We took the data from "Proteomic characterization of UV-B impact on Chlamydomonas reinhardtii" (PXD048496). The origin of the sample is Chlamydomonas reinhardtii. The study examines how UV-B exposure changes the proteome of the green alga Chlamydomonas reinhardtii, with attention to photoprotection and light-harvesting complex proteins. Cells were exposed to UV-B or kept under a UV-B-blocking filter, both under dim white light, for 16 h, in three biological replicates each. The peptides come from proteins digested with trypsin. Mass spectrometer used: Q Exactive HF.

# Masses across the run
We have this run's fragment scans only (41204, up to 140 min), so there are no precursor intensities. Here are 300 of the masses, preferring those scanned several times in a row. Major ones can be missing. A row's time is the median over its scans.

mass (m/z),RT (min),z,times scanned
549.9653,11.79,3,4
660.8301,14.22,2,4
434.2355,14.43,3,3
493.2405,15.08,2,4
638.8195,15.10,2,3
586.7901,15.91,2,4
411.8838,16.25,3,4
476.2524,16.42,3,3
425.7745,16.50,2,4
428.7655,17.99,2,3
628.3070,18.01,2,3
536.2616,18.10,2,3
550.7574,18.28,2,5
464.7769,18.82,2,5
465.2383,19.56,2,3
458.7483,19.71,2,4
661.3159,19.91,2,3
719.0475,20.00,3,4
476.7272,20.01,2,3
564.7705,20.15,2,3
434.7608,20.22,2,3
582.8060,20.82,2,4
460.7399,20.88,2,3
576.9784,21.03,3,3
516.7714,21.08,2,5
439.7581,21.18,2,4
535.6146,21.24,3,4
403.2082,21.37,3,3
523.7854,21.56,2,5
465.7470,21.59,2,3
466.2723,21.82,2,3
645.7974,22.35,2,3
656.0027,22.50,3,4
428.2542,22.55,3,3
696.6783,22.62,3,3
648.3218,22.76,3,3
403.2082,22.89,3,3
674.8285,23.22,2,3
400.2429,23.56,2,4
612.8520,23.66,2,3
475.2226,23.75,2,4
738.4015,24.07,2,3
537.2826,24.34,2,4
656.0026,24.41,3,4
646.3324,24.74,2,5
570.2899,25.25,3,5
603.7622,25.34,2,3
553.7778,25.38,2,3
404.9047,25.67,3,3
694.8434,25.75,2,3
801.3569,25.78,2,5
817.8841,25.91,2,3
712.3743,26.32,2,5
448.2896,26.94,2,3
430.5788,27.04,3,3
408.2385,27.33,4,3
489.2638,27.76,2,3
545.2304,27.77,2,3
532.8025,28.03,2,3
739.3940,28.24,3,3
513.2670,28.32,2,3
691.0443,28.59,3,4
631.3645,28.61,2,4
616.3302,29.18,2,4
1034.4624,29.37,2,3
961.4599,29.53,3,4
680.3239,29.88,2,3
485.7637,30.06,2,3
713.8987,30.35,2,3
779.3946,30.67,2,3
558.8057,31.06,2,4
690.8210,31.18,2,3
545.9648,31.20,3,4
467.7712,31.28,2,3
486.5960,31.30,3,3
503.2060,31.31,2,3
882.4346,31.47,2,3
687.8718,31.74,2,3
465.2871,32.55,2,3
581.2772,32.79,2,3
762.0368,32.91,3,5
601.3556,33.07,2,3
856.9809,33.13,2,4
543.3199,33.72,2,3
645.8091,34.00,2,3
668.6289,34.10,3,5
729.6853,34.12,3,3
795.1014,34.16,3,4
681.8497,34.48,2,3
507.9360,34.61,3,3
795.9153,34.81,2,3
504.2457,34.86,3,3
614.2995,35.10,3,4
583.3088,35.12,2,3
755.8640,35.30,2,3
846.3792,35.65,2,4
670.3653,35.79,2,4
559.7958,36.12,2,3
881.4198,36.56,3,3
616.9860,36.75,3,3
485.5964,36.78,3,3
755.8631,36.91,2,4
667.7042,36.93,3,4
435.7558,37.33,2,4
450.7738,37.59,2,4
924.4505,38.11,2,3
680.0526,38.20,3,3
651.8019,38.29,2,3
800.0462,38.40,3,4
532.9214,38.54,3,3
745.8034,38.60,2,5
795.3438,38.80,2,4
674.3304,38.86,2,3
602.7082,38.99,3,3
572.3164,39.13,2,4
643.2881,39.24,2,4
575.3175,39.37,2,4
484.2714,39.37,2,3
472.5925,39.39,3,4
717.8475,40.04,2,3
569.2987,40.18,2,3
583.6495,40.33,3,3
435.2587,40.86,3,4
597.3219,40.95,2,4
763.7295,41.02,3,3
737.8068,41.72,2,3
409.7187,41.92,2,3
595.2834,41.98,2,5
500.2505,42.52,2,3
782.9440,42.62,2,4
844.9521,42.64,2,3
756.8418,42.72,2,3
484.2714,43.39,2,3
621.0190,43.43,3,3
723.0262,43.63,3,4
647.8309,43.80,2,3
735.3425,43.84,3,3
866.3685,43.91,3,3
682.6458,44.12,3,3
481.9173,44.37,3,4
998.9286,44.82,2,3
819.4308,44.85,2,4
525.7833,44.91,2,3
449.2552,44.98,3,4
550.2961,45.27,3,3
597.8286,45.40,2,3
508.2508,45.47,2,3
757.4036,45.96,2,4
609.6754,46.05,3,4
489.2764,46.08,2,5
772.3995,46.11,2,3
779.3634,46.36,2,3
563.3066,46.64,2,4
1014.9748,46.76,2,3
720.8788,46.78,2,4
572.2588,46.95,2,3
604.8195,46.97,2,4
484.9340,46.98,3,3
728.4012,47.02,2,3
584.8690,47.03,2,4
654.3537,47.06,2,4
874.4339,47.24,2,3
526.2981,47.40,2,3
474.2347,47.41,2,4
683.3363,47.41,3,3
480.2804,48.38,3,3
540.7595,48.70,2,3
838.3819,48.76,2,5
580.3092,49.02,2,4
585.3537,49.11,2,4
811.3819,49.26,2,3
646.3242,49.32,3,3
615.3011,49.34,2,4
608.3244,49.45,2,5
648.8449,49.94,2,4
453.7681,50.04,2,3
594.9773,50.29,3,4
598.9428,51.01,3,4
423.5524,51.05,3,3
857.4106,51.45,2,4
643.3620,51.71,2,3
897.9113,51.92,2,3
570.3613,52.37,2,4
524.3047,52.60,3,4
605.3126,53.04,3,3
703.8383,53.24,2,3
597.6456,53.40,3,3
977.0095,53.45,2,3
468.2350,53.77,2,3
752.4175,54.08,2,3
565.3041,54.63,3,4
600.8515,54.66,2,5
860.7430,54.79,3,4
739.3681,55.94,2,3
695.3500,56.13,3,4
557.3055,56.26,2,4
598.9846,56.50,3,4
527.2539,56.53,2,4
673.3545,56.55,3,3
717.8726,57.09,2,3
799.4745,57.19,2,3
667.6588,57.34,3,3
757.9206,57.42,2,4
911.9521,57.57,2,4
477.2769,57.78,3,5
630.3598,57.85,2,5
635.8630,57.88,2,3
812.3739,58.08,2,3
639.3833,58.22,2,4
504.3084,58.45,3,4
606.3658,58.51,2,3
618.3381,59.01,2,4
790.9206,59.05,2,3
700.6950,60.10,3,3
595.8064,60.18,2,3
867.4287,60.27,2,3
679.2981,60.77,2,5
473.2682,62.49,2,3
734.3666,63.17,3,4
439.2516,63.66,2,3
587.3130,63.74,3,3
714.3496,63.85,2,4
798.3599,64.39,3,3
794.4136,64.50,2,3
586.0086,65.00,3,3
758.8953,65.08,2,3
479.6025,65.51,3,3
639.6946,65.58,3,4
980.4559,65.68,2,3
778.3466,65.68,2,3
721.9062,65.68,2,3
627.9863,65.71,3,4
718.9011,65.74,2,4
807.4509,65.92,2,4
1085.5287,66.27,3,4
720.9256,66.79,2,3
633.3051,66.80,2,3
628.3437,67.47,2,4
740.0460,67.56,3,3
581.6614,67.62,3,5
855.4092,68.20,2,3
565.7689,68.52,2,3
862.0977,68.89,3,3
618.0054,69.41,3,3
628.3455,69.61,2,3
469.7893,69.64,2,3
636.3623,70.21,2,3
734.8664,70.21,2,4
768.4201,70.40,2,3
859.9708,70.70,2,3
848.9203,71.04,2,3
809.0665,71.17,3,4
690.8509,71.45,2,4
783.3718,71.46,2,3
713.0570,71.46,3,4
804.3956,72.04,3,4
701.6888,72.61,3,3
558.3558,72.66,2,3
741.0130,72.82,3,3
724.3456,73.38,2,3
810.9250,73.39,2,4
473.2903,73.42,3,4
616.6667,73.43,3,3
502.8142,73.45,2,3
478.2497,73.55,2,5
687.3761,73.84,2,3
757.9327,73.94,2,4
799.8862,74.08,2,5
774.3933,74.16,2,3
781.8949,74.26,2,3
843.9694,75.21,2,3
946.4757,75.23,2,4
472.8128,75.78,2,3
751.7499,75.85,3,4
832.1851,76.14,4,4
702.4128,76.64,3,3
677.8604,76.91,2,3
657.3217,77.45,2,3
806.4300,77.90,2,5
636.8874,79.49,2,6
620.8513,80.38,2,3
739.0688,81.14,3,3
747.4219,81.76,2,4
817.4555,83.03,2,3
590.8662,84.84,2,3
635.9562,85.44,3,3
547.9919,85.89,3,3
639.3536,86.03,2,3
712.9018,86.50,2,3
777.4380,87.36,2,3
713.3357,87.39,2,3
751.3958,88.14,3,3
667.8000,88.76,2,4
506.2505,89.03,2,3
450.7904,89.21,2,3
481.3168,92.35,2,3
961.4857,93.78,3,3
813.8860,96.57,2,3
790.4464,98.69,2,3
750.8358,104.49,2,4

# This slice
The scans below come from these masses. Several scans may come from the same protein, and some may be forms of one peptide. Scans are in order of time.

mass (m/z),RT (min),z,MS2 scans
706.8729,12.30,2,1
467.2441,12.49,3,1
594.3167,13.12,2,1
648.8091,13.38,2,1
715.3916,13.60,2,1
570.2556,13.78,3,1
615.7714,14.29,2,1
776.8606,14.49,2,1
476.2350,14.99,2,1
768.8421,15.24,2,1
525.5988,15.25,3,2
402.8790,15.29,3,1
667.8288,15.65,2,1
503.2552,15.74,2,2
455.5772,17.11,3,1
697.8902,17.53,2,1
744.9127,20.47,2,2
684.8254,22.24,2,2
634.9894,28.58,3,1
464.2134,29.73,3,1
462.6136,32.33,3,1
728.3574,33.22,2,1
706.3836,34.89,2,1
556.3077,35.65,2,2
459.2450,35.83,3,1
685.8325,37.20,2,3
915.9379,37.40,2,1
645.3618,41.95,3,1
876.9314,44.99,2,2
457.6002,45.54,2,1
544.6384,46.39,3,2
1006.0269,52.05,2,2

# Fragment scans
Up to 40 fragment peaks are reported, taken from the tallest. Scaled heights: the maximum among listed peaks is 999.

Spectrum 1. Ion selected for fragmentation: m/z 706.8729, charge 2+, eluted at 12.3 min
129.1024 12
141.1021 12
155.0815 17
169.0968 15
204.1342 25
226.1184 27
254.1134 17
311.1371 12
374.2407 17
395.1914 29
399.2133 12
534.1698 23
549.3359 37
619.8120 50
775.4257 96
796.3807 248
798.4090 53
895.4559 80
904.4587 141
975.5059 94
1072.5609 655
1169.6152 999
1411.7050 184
Interpretation: ATAPPAEGTTAAVAGK
Confidence in the match: very strong, 99%
Alternative assignments: nothing close
From: Suppressor of forked domain-containing protein (CHLRE_16g670300v5, A0A2K3CUA0)
Assignments:
204.1342: y(2) +GK
374.2407: y(4) +VA
775.4257: y(9)
904.4587: y(10) +E
975.5059: y(11) +A
1072.5609: y(12) +P
1169.6152: y(13) +P
796.3807: b(9)
129.1024: y(1)-H2O
155.0815: b(2)-H2O
226.1184: b(3)-H2O
141.1021: internal AP-CO
169.0968: internal AP
395.1914: internal PPAE

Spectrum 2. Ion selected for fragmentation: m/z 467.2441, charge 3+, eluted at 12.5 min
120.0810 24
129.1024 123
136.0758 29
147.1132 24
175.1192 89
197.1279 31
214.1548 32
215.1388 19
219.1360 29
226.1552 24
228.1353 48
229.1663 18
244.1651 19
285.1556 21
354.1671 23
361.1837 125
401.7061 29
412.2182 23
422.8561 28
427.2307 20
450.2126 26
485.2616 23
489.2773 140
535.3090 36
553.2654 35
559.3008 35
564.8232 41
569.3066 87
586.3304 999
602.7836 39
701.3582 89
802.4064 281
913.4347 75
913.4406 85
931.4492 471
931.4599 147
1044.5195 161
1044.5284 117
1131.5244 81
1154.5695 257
Interpretation: AGVQIETDPKADR
Confidence in the match: very strong, 99%
Alternative assignments: nothing close
From: E1 ubiquitin-activating enzyme (CHLRE_09g386400v5, A8J1C1)
Assignments:
175.1192: y(1) +R
361.1837: y(3) +AD
489.2773: y(4) +K
586.3304: y(5) +P
701.3582: y(6) +D
802.4064: y(7) +T
401.7061: y(7)(2+)
931.4492: y(8) +E
1044.5284: y(9) +I
228.1353: b(3) +AGV
569.3066: y(5)-NH3
285.1556: y(5)-NH3(2+)
913.4347: y(8)-H2O
226.1552: internal PK
412.2182: internal DPKA

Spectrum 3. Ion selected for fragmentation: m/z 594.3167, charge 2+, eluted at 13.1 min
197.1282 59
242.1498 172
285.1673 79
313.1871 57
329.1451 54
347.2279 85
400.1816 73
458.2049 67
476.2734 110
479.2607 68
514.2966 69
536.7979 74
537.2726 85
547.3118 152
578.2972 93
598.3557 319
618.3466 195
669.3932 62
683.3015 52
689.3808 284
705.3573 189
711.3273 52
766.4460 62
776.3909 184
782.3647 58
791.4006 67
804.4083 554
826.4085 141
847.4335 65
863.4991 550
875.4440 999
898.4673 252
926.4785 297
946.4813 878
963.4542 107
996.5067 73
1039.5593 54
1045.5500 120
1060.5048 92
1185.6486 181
Interpretation: AAVAADAAAETVK
Confidence in the match: very strong, 99%
Alternative assignments: nothing close
From: Uncharacterized protein (CHLRE_12g520600v5, A8J5Y7)
Assignments:
347.2279: y(3) +TVK
476.2734: y(4) +E
547.3118: y(5) +A
618.3466: y(6) +A
689.3808: y(7) +A
804.4083: y(8) +D
875.4440: y(9) +A
946.4813: y(10) +A
1045.5500: y(11) +V
242.1498: b(3) +AAV
313.1871: b(4) +A
329.1451: internal AADA

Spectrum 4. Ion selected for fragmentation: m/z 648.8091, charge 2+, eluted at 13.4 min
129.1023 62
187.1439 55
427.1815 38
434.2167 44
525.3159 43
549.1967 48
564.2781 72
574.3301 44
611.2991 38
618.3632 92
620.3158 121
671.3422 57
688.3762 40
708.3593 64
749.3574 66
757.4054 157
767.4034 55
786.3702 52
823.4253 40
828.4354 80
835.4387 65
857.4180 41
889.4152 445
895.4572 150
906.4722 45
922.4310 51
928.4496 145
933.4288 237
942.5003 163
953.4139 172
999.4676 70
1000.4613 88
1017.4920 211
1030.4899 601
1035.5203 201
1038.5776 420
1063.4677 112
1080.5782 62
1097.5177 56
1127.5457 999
Interpretation: TLQGM(+15.99)ESVC(+57.02)VR with an M+1 precursor
Confidence in the match: strong, 85%
Alternative assignments: something else (very weak, 15%)
From: T-complex protein 1 subunit delta (CHLRE_05g234639v5, A0A2K3DSK9)
Assignments:
434.2167: y(3) +C(+57.02)VR
620.3158: y(5) +SV
749.3574: y(6) +E
953.4139: y(8) +GM(+15.99)
889.4152: y(8)-CH4SO
1063.4677: y(9)-H2O
187.1439: a(2)

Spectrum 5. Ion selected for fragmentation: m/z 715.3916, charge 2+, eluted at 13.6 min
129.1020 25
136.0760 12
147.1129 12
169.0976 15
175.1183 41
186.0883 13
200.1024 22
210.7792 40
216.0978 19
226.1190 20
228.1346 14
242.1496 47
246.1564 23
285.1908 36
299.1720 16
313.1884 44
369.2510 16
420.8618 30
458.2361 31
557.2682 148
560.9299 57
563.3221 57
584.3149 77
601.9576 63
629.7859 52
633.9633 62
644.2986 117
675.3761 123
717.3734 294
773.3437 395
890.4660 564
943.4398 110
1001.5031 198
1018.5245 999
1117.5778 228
Interpretation: LAGAVQSQGSTLAAR
Confidence in the match: very strong, 99%
Alternative assignments: nothing close
From: Uncharacterized protein (CHLRE_09g401923v5, A0A2K3DF27)
Assignments:
175.1183: y(1) +R
246.1564: y(2) +A
675.3761: y(7)
890.4660: y(9) +SQ
1018.5245: y(10) +Q
242.1496: b(3) +LAG
313.1884: b(4) +A
1001.5031: y(10)-NH3
285.1908: a(4)
186.0883: internal QG
200.1024: internal AGA
216.0978: internal QS
228.1346: internal VQ
299.1720: internal AVQ

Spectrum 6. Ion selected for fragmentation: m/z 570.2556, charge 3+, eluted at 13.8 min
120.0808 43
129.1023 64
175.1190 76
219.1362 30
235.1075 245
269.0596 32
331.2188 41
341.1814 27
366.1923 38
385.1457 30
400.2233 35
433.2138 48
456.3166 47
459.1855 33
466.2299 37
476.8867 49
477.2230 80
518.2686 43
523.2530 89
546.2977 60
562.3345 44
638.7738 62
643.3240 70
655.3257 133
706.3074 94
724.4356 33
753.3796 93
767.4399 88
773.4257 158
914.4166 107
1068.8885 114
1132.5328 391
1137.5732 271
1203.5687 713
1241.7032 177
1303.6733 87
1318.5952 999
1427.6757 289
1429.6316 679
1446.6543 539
Interpretation: DFQDASNAEAEAERR
Confidence in the match: very strong, 99%
Alternative assignments: nothing close
From: Arf-GAP domain-containing protein (CHLRE_17g715350v5, A0A2K3CPX5)
Assignments:
175.1190: y(1) +R
331.2188: y(2) +R
366.1923: y(6)(2+)
466.2299: y(8)(2+) +AE
523.2530: y(9)(2+) +N
1132.5328: y(10) +S
1203.5687: y(11) +A
1318.5952: y(12) +D
1446.6543: y(13) +Q
1429.6316: y(13)-NH3
235.1075: a(2)
120.0808: imm. F

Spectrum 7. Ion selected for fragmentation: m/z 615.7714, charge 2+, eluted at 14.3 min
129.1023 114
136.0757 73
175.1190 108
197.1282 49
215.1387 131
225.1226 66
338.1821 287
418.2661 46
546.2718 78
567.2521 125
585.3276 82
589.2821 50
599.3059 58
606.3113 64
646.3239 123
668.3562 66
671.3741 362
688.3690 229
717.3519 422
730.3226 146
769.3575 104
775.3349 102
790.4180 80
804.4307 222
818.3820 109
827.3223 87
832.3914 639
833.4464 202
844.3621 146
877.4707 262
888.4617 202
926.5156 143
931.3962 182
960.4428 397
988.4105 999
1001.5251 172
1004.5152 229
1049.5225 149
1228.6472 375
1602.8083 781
Interpretation: ELGSNYNDYR
Confidence in the match: very strong, 99%
Alternative assignments: nothing close
From: Calcium-transporting ATPase (CHLRE_09g388850v5, A0A2K3DDM4)
Assignments:
175.1190: y(1) +R
338.1821: y(2) +Y
567.2521: y(4) +ND
730.3226: y(5) +Y
844.3621: y(6) +N
931.3962: y(7) +S
988.4105: y(8) +G
827.3223: y(6)-NH3
225.1226: b(2)-H2O
215.1387: a(2)
136.0757: imm. Y

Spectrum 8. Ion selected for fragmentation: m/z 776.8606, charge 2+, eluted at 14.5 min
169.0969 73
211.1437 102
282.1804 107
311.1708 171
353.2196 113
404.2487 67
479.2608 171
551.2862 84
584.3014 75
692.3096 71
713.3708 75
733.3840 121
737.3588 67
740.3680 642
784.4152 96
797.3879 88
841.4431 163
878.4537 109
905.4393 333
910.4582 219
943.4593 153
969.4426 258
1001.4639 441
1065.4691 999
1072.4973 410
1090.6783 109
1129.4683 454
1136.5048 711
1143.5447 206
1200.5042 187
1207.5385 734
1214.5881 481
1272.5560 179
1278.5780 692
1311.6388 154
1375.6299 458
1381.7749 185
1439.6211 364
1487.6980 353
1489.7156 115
Interpretation: LPAAAC(+57.02)GDM(+15.99)VM(+15.99)ASVK
Confidence in the match: very strong, 99%
Alternative assignments: nothing close
From: Uncharacterized protein (CHLRE_04g211800v5, A8J9W0)
Assignments:
404.2487: y(4)
551.2862: y(5) +M(+15.99)
797.3879: y(7) +M(+15.99)V
969.4426: y(9) +GD
1129.4683: y(10) +C(+57.02)
1200.5042: y(11) +A
1439.6211: y(14) +PAA
211.1437: b(2) +LP
282.1804: b(3) +A
353.2196: b(4) +A
905.4393: y(9)-CH4SO
1065.4691: y(10)-CH4SO
1136.5048: y(11)-CH4SO
1207.5385: y(12)-CH4SO
1278.5780: y(13)-CH4SO
1375.6299: y(14)-CH4SO

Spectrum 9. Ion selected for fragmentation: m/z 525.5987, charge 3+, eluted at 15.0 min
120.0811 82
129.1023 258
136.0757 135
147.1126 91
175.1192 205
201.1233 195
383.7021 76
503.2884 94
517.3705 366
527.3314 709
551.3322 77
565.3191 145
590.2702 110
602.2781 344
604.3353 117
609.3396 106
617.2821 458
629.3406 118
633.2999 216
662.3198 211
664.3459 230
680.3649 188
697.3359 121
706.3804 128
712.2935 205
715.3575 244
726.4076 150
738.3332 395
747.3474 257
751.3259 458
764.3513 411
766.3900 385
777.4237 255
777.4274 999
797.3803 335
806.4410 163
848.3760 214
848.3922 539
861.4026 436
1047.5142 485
Interpretation: GSVKDDIINYDAHK
Confidence in the match: strong, 90%
Alternative assignments: nothing close
From: Cytoplasmic dynein 2 heavy chain 1 (DHC1B, Q9SMH5)
Assignments:
147.1126: y(1) +K
633.2999: y(5)
747.3474: y(6) +N
602.2781: b(6)
715.3575: b(7) +I
129.1023: y(1)-H2O
136.0757: imm. Y

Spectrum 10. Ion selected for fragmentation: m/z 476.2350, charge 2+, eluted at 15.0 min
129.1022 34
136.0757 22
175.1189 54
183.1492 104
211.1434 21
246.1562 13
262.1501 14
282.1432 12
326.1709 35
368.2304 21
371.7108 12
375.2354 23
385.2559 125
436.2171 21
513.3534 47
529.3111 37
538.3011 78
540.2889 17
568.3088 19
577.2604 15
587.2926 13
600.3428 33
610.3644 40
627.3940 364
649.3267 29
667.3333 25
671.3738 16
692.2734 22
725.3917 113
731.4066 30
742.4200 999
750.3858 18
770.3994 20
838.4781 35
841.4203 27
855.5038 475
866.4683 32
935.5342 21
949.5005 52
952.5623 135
Interpretation: no peptide assigned

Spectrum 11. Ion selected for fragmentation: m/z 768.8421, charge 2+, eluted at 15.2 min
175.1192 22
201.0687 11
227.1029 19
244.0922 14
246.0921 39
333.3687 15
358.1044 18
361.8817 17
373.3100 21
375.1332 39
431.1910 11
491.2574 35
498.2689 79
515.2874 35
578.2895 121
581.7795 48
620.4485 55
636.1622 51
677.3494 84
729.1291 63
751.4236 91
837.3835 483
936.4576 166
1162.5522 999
Interpretation: MNEPEVC(+57.02)VSTTNR
Confidence in the match: very strong, 99%
Alternative assignments: nothing close
From: Aconitase/3-isopropylmalate dehydratase large subunit alpha/beta/alpha domain-containing protein (CHLRE_01g004500v5, A8JG03)
Assignments:
175.1192: y(1) +R
491.2574: y(4) +TTN
578.2895: y(5) +S
837.3835: y(7) +C(+57.02)V
936.4576: y(8) +V
1162.5522: y(10) +PE
581.7795: y(10)(2+)
246.0921: b(2) +MN
375.1332: b(3) +E
358.1044: b(3)-NH3
227.1029: internal EP
244.0922: internal NE

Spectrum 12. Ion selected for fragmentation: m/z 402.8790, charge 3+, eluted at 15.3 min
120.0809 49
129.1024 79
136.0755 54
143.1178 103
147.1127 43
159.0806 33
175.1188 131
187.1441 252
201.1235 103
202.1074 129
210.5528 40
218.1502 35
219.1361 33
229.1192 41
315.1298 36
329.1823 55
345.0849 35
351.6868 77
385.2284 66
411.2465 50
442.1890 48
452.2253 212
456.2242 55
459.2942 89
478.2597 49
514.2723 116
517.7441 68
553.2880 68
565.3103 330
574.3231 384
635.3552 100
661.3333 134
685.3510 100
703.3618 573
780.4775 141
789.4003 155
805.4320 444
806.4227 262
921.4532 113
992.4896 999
Interpretation: TIADQFEARR
Confidence in the match: very strong, 99%
Alternative assignments: nothing close
From: Ribosomal protein L19 (CHLRE_02g075700v5, A8IA18)
Assignments:
175.1188: y(1) +R
806.4227: y(6)
921.4532: y(7) +D
992.4896: y(8) +A
553.2880: y(9)(2+) +I
385.2284: y(3)-NH3
514.2723: y(4)-NH3
789.4003: y(6)-NH3
452.2253: y(7)-H2O(2+)
187.1441: a(2)
315.1298: internal ADQ
120.0809: imm. F

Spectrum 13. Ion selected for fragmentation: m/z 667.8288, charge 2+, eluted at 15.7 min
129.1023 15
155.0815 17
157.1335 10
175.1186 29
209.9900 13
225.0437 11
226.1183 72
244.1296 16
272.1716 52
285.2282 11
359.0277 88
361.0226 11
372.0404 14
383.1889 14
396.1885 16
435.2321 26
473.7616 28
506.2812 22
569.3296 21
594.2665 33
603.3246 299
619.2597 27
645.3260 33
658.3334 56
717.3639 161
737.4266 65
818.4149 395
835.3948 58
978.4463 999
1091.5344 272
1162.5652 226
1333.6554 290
Interpretation: ATALC(+57.02)TNPAYPR
Confidence in the match: very strong, 99%
Alternative assignments: nothing close
From: Calcium-transporting ATPase (CHLRE_09g388850v5, A0A2K3DDM4)
Assignments:
175.1186: y(1) +R
272.1716: y(2) +P
435.2321: y(3) +Y
603.3246: y(5) +PA
717.3639: y(6) +N
818.4149: y(7) +T
978.4463: y(8) +C(+57.02)
1091.5344: y(9) +L
1162.5652: y(10) +A
244.1296: b(3) +ATA
155.0815: b(2)-H2O
226.1183: b(3)-H2O

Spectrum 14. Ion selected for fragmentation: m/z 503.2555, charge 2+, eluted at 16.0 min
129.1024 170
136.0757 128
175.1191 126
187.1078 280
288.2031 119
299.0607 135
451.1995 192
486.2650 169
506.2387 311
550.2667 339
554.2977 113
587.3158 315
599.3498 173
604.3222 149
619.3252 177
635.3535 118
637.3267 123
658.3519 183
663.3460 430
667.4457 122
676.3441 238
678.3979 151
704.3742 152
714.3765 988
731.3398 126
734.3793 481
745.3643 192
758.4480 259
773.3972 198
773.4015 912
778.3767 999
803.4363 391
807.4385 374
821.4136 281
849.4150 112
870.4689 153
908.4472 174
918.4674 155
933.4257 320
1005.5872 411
Interpretation: AGVDLVM(+15.99)ER
Confidence in the match: strong, 90%
Alternative assignments: nothing close
From: DnaJ-like protein (CHLRE_17g701500v5, A0A2K3CNY6)
Assignments:
175.1191: y(1) +R
451.1995: y(3) +M(+15.99)E
550.2667: y(4) +V
663.3460: y(5) +L
778.3767: y(6) +D
486.2650: y(4)-CH4SO
599.3498: y(5)-CH4SO
714.3765: y(6)-CH4SO
870.4689: y(8)-CH4SO
Further peaks fit a co-eluting peptide: DVDKLC(+57.02)PGLC(+57.02)QAK, 3+, precursor 501.91. Ions: y(4) 506.2387, y(5) 619.3252, y(6) 676.3441, b(6) 731.3398, y(7) 773.3972, y(8) 933.4257

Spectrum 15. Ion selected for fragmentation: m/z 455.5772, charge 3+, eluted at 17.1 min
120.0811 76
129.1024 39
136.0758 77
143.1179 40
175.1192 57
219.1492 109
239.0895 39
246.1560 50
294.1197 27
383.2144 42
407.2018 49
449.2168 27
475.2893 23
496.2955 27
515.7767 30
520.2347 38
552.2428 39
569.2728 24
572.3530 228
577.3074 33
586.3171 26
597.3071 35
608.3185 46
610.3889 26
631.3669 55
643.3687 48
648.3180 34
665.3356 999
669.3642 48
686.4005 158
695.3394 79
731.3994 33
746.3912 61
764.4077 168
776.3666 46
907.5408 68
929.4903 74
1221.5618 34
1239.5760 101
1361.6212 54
Interpretation: AVYTGWNPATKR with an M+1 precursor
Confidence in the match: very strong, 99%
Alternative assignments: nothing close
From: Hydroxyproline-rich cell wall protein (CHLRE_16g693500v5, A0A2K3CSG2)
Assignments:
175.1192: y(1) +R
572.3530: y(5)
686.4005: y(6) +N
929.4903: y(8) +GW
515.7767: y(9)(2+) +T
597.3071: y(10)(2+) +Y
669.3642: y(6)-NH3
143.1179: a(2)
136.0758: imm. Y

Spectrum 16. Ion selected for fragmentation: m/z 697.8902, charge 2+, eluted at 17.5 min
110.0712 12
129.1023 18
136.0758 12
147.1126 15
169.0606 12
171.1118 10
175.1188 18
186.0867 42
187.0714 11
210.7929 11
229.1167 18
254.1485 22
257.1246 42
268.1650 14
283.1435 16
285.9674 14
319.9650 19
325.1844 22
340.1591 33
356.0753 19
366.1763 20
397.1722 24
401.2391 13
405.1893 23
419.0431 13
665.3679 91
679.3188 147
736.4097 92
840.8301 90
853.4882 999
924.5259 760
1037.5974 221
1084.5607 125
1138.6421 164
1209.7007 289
Interpretation: GQATIAPSRQPVAV
Confidence in the match: strong, 90%
Alternative assignments: nothing close
From: Fatty acid photodecarboxylase, chloroplastic (FAP, A8JHB7)
Assignments:
853.4882: y(8)
924.5259: y(9) +A
1037.5974: y(10) +I
1138.6421: y(11) +T
1209.7007: y(12) +A
186.0867: b(2) +GQ
257.1246: b(3) +A
171.1118: y(2)-H2O
169.0606: b(2)-NH3
340.1591: b(4)-H2O
268.1650: internal PVA
325.1844: internal QPV
665.3679: internal PSRQPV

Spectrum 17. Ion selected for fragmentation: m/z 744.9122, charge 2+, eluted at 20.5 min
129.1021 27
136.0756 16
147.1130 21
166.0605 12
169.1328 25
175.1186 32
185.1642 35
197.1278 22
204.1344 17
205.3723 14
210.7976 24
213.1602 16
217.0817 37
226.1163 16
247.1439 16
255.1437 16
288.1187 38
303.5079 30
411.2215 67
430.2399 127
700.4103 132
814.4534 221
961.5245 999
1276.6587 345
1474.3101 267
Interpretation: VIDTVFNAAKPASR
Confidence in the match: strong, 90%
Alternative assignments: nothing close
From: Uncharacterized protein (CHLRE_16g680700v5, A8J3W1)
Assignments:
175.1186: y(1) +R
430.2399: y(4) +PAS
700.4103: y(7) +AAK
814.4534: y(8) +N
961.5245: y(9) +F
1276.6587: y(12) +DTV
213.1602: b(2) +VI
411.2215: b(4)-H2O
185.1642: a(2)
217.0817: internal DT
247.1439: internal VF

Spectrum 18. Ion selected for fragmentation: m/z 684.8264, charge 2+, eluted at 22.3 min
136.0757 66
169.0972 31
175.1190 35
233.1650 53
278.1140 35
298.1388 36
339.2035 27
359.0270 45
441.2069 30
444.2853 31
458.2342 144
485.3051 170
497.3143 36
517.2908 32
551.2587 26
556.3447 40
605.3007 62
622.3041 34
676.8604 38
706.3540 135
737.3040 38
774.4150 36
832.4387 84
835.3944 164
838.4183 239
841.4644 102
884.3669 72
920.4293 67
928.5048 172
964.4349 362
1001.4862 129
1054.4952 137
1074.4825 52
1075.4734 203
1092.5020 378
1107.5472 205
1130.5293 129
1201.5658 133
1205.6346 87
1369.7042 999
Interpretation: YLQEETFPGER
Confidence in the match: very strong, 99%
Alternative assignments: nothing close
From: Fatty acid photodecarboxylase, chloroplastic (FAP, A8JHB7)
Assignments:
175.1190: y(1) +R
458.2342: y(4) +PGE
605.3007: y(5) +F
706.3540: y(6) +T
835.3944: y(7) +E
964.4349: y(8) +E
1092.5020: y(9) +Q
441.2069: y(4)-NH3
1074.4825: y(9)-H2O
1075.4734: y(9)-NH3
136.0757: imm. Y

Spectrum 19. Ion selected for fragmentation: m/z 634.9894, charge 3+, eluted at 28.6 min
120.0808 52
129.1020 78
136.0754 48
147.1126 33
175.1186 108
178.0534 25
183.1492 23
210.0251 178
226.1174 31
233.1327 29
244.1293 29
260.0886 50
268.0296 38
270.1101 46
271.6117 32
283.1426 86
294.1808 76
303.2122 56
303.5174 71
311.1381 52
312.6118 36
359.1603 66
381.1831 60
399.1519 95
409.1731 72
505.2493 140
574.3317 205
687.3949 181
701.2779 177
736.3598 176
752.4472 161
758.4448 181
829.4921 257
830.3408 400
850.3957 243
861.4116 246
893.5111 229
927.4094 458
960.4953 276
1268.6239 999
Interpretation: STDKPGEDPFAALAAEKR
Confidence in the match: strong, 90%
Alternative assignments: nothing close
From: Ribosome biogenesis regulatory protein (CHLRE_01g020950v5, A0A2K3E650)
Assignments:
175.1186: y(1) +R
303.2122: y(2) +K
574.3317: y(5) +AAE
758.4448: y(7) +AL
829.4921: y(8) +A
830.3408: b(8)
927.4094: b(9) +P
736.3598: b(15)(2+)
399.1519: internal PGED
120.0808: imm. F

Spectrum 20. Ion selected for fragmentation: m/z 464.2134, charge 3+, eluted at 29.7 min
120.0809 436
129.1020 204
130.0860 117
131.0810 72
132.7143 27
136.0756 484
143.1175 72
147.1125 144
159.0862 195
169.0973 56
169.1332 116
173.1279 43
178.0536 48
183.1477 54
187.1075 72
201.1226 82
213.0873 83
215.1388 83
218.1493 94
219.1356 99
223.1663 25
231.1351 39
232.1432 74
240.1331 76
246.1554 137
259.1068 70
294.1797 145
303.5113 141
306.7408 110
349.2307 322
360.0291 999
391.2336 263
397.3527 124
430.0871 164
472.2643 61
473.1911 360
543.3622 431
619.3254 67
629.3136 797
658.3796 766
Interpretation: none found

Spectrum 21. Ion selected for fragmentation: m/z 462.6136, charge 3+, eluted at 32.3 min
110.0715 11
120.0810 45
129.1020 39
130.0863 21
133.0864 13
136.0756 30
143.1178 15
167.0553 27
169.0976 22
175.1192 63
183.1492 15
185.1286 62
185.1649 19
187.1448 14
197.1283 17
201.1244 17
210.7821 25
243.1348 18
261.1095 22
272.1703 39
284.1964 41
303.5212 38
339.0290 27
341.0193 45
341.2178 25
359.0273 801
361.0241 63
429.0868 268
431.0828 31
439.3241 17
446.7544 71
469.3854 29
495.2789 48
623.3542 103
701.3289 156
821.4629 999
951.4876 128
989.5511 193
Interpretation: LAVLPAPTTHLPR
Confidence in the match: very strong, 99%
Alternative assignments: nothing close
From: Ribosome biogenesis regulatory protein (CHLRE_01g020950v5, A0A2K3E650)
Assignments:
175.1192: y(1) +R
272.1703: y(2) +P
623.3542: y(5) +THL
821.4629: y(7) +PT
446.7544: y(8)(2+) +A
989.5511: y(9) +P
495.2789: y(9)(2+)
185.1286: b(2) +LA
284.1964: b(3) +V
169.0976: internal PA
110.0715: imm. H

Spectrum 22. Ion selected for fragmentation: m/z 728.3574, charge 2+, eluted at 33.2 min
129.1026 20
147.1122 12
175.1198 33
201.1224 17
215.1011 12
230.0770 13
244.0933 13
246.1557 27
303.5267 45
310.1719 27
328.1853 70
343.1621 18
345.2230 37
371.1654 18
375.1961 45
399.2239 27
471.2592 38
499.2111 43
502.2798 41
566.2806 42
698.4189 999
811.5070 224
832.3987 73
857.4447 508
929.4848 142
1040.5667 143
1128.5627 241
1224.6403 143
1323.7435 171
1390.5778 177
Interpretation: ANDDNDIPIIEAR
Confidence in the match: very strong, 99%
Alternative assignments: nothing close
From: Ribosome biogenesis regulatory protein (CHLRE_01g020950v5, A0A2K3E650)
Assignments:
175.1198: y(1) +R
246.1557: y(2) +A
375.1961: y(3) +E
698.4189: y(6) +PII
811.5070: y(7) +I
1040.5667: y(9) +ND
471.2592: y(4)-NH3
230.0770: internal ND
343.1621: internal NDI

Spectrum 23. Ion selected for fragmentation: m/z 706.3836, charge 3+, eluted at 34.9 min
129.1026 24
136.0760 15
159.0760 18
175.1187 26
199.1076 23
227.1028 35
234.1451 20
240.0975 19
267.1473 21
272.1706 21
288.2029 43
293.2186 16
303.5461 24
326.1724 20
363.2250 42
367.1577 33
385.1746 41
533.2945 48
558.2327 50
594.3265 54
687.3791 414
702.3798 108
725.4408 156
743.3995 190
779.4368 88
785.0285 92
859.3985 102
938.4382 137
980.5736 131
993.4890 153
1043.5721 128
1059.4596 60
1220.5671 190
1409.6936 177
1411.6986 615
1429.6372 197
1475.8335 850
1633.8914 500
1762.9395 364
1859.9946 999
Interpretation: TGVPEGTPIVTPQDLPSRPR
Confidence in the match: strong, 90%
Alternative assignments: nothing close
From: Delta-aminolevulinic acid dehydratase (CHLRE_02g091050v5, A8I980)
Assignments:
175.1187: y(1) +R
272.1706: y(2) +P
725.4408: y(6)
363.2250: y(6)(2+)
533.2945: y(9)(2+) +PQD
1475.8335: y(13)
1633.8914: y(15) +GT
1762.9395: y(16) +E
1859.9946: y(17) +P
159.0760: b(2) +TG
199.1076: internal TP
227.1028: internal PE
326.1724: internal VPE

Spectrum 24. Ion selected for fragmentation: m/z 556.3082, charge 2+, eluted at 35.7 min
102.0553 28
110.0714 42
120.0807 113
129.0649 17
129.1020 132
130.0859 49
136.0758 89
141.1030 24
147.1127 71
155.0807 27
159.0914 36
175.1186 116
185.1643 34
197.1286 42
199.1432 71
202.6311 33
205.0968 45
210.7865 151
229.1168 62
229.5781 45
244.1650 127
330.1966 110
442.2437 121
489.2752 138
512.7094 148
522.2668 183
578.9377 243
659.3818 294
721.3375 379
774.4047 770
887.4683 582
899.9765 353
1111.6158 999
Interpretation: (-17.03)-QLLDGLRGEK
Confidence in the match: moderate, 70%
Alternative assignments: something else (very weak, 30%)
From: Cytoplasmic dynein 2 heavy chain 1 (DHC1B, Q9SMH5), if the peptide is right
Assignments:
147.1127: y(1) +K
489.2752: y(4) +RGE
659.3818: y(6) +GL
330.1966: y(6)(2+)
774.4047: y(7) +D
129.1020: y(1)-H2O
130.0859: y(1)-NH3
197.1286: a(2)
102.0553: imm. E

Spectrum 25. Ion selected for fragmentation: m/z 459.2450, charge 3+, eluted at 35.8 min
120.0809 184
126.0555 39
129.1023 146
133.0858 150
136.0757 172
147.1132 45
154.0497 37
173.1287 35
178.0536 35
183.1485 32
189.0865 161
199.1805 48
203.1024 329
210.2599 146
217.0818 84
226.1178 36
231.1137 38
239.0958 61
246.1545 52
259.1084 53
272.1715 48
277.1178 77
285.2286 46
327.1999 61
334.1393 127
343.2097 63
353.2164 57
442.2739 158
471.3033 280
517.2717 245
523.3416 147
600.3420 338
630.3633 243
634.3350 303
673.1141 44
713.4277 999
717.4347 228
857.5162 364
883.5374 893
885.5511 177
Interpretation: SEFEGLLEKAPR
Confidence in the match: very strong, 99%
Alternative assignments: nothing close
From: E1 ubiquitin-activating enzyme (CHLRE_09g386400v5, A8J1C1)
Assignments:
272.1715: y(2) +PR
343.2097: y(3) +A
471.3033: y(4) +K
600.3420: y(5) +E
713.4277: y(6) +L
883.5374: y(8) +GL
442.2739: y(8)(2+)
217.0818: b(2) +SE
517.2717: b(9)(2+)
189.0865: a(2)
259.1084: internal EF-H2O
277.1178: internal EF
334.1393: internal FEG
120.0809: imm. F

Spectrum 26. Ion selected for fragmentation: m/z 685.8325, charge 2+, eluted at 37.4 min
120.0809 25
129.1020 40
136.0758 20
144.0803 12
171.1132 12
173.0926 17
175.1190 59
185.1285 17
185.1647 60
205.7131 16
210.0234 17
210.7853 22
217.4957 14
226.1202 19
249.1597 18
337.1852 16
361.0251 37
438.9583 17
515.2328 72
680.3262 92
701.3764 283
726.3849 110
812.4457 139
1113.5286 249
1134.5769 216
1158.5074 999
Interpretation: LVFDDTVNEYR
Confidence in the match: moderate, 80%
Alternative assignments: something else (very weak, 20%)
From: Ribosome biogenesis regulatory protein (CHLRE_01g020950v5, A0A2K3E650), if the peptide is right
Assignments:
175.1190: y(1) +R
680.3262: y(5)
1158.5074: y(9)
185.1647: a(2)
120.0809: imm. F
136.0758: imm. Y

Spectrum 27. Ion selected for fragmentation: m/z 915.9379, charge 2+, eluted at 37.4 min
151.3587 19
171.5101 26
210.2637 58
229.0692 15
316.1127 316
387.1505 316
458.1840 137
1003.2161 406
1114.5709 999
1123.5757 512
Interpretation: (+42.01)-SDAAASATPAAAAEELQSK
Confidence in the match: weak, 60%
Alternative assignments: something else (weak, 40%)
From: tyrosine--tRNA ligase (CHLRE_03g145727v5, A0A2K3DVA7), if the peptide is right
Assignments:
1114.5709: y(11)
316.1127: b(3) +(+42.01)-SDA
387.1505: b(4) +A
458.1840: b(5) +A

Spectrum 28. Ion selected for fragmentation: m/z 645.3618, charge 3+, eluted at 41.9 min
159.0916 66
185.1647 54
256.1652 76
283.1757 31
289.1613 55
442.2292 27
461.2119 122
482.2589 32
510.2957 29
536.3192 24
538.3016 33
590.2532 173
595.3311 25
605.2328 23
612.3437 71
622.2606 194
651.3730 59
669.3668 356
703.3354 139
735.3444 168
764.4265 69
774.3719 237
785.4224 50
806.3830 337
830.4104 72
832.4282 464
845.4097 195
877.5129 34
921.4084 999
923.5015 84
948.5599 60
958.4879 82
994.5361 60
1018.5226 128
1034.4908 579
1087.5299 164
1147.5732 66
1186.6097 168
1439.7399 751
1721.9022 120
Interpretation: VIPGKPGVVEIAAIEGDGGR
Confidence in the match: very strong, 99%
Alternative assignments: nothing close
From: Homoserine kinase (CHLRE_02g082250v5, A8I826)
Assignments:
289.1613: y(3) +GGR
461.2119: y(5) +GD
590.2532: y(6) +E
703.3354: y(7) +I
774.3719: y(8) +A
845.4097: y(9) +A
958.4879: y(10) +I
1087.5299: y(11) +E
1186.6097: y(12) +V
1439.7399: y(15) +PGV
1721.9022: y(18) +PGK
185.1647: a(2)
256.1652: internal GVV
283.1757: internal PGK
482.2589: internal PGVVE
536.3192: internal PGKPGV

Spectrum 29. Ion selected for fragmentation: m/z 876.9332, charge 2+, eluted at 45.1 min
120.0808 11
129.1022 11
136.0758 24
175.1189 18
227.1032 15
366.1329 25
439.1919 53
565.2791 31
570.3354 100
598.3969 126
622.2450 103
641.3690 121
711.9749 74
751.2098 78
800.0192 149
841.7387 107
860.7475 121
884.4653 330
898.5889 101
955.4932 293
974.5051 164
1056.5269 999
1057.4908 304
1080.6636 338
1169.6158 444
Interpretation: FSYDALTANEAPGLQR
Confidence in the match: strong, 90%
Alternative assignments: nothing close
From: Arf-GAP domain-containing protein (CHLRE_17g715350v5, A0A2K3CPX5)
Assignments:
175.1189: y(1) +R
570.3354: y(5)
641.3690: y(6) +A
884.4653: y(8) +NE
955.4932: y(9) +A
1056.5269: y(10) +T
1169.6158: y(11) +L
120.0808: imm. F
136.0758: imm. Y

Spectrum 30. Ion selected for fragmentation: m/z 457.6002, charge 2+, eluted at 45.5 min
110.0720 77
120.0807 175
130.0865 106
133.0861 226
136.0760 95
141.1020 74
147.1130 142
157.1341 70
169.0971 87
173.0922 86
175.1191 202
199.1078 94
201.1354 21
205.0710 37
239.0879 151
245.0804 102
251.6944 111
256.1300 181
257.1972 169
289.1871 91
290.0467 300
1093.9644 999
Interpretation: no peptide assigned

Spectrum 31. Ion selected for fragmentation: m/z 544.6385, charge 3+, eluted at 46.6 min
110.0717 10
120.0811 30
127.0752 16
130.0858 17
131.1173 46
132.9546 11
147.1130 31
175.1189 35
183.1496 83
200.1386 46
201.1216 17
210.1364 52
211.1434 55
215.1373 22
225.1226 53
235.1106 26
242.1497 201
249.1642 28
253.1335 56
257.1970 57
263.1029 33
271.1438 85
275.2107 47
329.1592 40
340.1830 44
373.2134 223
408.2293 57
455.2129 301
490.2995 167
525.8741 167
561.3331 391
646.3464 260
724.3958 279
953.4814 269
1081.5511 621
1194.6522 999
Interpretation: LQVPLEDLYAGGTKK
Confidence in the match: very strong, 99%
Alternative assignments: nothing close
From: DnaJ-like protein (CHLRE_17g701500v5, A0A2K3CNY6)
Assignments:
147.1130: y(1) +K
275.2107: y(2) +K
490.2995: y(5) +GGT
561.3331: y(6) +A
724.3958: y(7) +Y
1081.5511: y(10) +EDL
1194.6522: y(11) +L
646.3464: y(12)(2+) +P
242.1497: b(2) +LQ
130.0858: y(1)-NH3
257.1970: y(2)-H2O
225.1226: b(2)-NH3
183.1496: internal PL-CO
211.1434: internal PL
455.2129: internal PLED

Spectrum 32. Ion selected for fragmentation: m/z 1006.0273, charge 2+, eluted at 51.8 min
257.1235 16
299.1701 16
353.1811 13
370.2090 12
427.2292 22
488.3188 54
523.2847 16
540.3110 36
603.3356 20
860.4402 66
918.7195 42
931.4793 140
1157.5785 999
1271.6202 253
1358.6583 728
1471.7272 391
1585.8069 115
Interpretation: AVQQLLSNPEAGAEDTVLR
Confidence in the match: very strong, 99%
Alternative assignments: nothing close
From: Uncharacterized protein (CHLRE_12g520600v5, A8J5Y7)
Assignments:
488.3188: y(4)
603.3356: y(5) +D
860.4402: y(8) +GAE
931.4793: y(9) +A
1157.5785: y(11) +PE
1271.6202: y(12) +N
1358.6583: y(13) +S
1471.7272: y(14) +L
299.1701: b(3) +AVQ
427.2292: b(4) +Q
540.3110: b(5) +L
523.2847: b(5)-NH3
257.1235: internal QQ
370.2090: internal QQL

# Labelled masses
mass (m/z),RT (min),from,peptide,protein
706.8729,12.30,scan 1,ATAPPAEGTTAAVAGK,Suppressor of forked domain-containing protein (A0A2K3CUA0)
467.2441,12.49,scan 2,AGVQIETDPKADR,E1 ubiquitin-activating enzyme (A8J1C1)
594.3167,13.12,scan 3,AAVAADAAAETVK,Uncharacterized protein (A8J5Y7)
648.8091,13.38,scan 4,TLQGM(+15.99)ESVC(+57.02)VR with an M+1 precursor,T-complex protein 1 subunit delta (A0A2K3DSK9)
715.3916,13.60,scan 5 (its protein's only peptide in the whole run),LAGAVQSQGSTLAAR,Uncharacterized protein (A0A2K3DF27) (rests on one peptide)
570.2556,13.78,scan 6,DFQDASNAEAEAERR,Arf-GAP domain-containing protein (A0A2K3CPX5)
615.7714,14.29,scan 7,ELGSNYNDYR,Calcium-transporting ATPase (A0A2K3DDM4)
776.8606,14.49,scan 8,LPAAAC(+57.02)GDM(+15.99)VM(+15.99)ASVK,Uncharacterized protein (A8J9W0)
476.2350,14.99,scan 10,unlabelled,-
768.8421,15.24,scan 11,MNEPEVC(+57.02)VSTTNR,Aconitase/3-isopropylmalate dehydratase large subunit alpha/beta/alpha domain-containing protein (A8JG03)
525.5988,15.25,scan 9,GSVKDDIINYDAHK,DHC1B
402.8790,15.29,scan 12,TIADQFEARR,Ribosomal protein L19 (A8IA18)
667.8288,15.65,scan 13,ATALC(+57.02)TNPAYPR,Calcium-transporting ATPase (A0A2K3DDM4)
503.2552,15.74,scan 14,AGVDLVM(+15.99)ER,DnaJ-like protein (A0A2K3CNY6)
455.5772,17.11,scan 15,AVYTGWNPATKR with an M+1 precursor,Hydroxyproline-rich cell wall protein (A0A2K3CSG2)
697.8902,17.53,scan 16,GQATIAPSRQPVAV,FAP
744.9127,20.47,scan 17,VIDTVFNAAKPASR,Uncharacterized protein (A8J3W1)
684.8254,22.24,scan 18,YLQEETFPGER,FAP
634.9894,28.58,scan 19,STDKPGEDPFAALAAEKR,Ribosome biogenesis regulatory protein (A0A2K3E650)
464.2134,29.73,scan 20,unlabelled,-
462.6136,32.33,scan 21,LAVLPAPTTHLPR,Ribosome biogenesis regulatory protein (A0A2K3E650)
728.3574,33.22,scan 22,ANDDNDIPIIEAR,Ribosome biogenesis regulatory protein (A0A2K3E650)
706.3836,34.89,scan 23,TGVPEGTPIVTPQDLPSRPR,Delta-aminolevulinic acid dehydratase (A8I980)
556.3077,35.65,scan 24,(-17.03)-QLLDGLRGEK (uncertain),"DHC1B, if the peptide is right"
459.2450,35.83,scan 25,SEFEGLLEKAPR,E1 ubiquitin-activating enzyme (A8J1C1)
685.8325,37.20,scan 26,LVFDDTVNEYR (uncertain),"Ribosome biogenesis regulatory protein (A0A2K3E650), if the peptide is right"
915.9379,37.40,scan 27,(+42.01)-SDAAASATPAAAAEELQSK (uncertain),"tyrosine--tRNA ligase (A0A2K3DVA7), if the peptide is right"
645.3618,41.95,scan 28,VIPGKPGVVEIAAIEGDGGR,Homoserine kinase (A8I826)
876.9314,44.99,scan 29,FSYDALTANEAPGLQR,Arf-GAP domain-containing protein (A0A2K3CPX5)
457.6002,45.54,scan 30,unlabelled,-
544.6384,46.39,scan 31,LQVPLEDLYAGGTKK,DnaJ-like protein (A0A2K3CNY6)
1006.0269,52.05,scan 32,AVQQLLSNPEAGAEDTVLR,Uncharacterized protein (A8J5Y7)

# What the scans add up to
- Scans 2 and 25: 2 peptides of E1 ubiquitin-activating enzyme (CHLRE_09g386400v5, A8J1C1). These scans cover residues 650-661 and 807-819 of its 1061 residues.
- Scans 3 and 32: 2 peptides of Uncharacterized protein (CHLRE_12g520600v5, A8J5Y7). These scans cover residues 56-68 and 146-164 of its 171 residues.
- Scans 6 and 29: 2 peptides of Arf-GAP domain-containing protein (CHLRE_17g715350v5, A0A2K3CPX5). These scans cover residues 263-278 and 339-353 of its 443 residues.
- Scans 7 and 13: 2 peptides of Calcium-transporting ATPase (CHLRE_09g388850v5, A0A2K3DDM4). These scans cover residues 460-469 and 951-962 of its 1168 residues.
- Scans 14 and 31: 2 peptides of DnaJ-like protein (CHLRE_17g701500v5, A0A2K3CNY6). These scans cover residues 149-163 and 293-301 of its 450 residues.
- Scans 16 and 18: 2 peptides of Fatty acid photodecarboxylase, chloroplastic (FAP, A8JHB7). These scans cover residues 505-515 and 598-611 of its 611 residues.
- Scans 19, 21 and 22: 3 peptides of Ribosome biogenesis regulatory protein (CHLRE_01g020950v5, A0A2K3E650). These scans cover residues 83-95 and 143-173 of its 406 residues. Scan 26 may belong here too.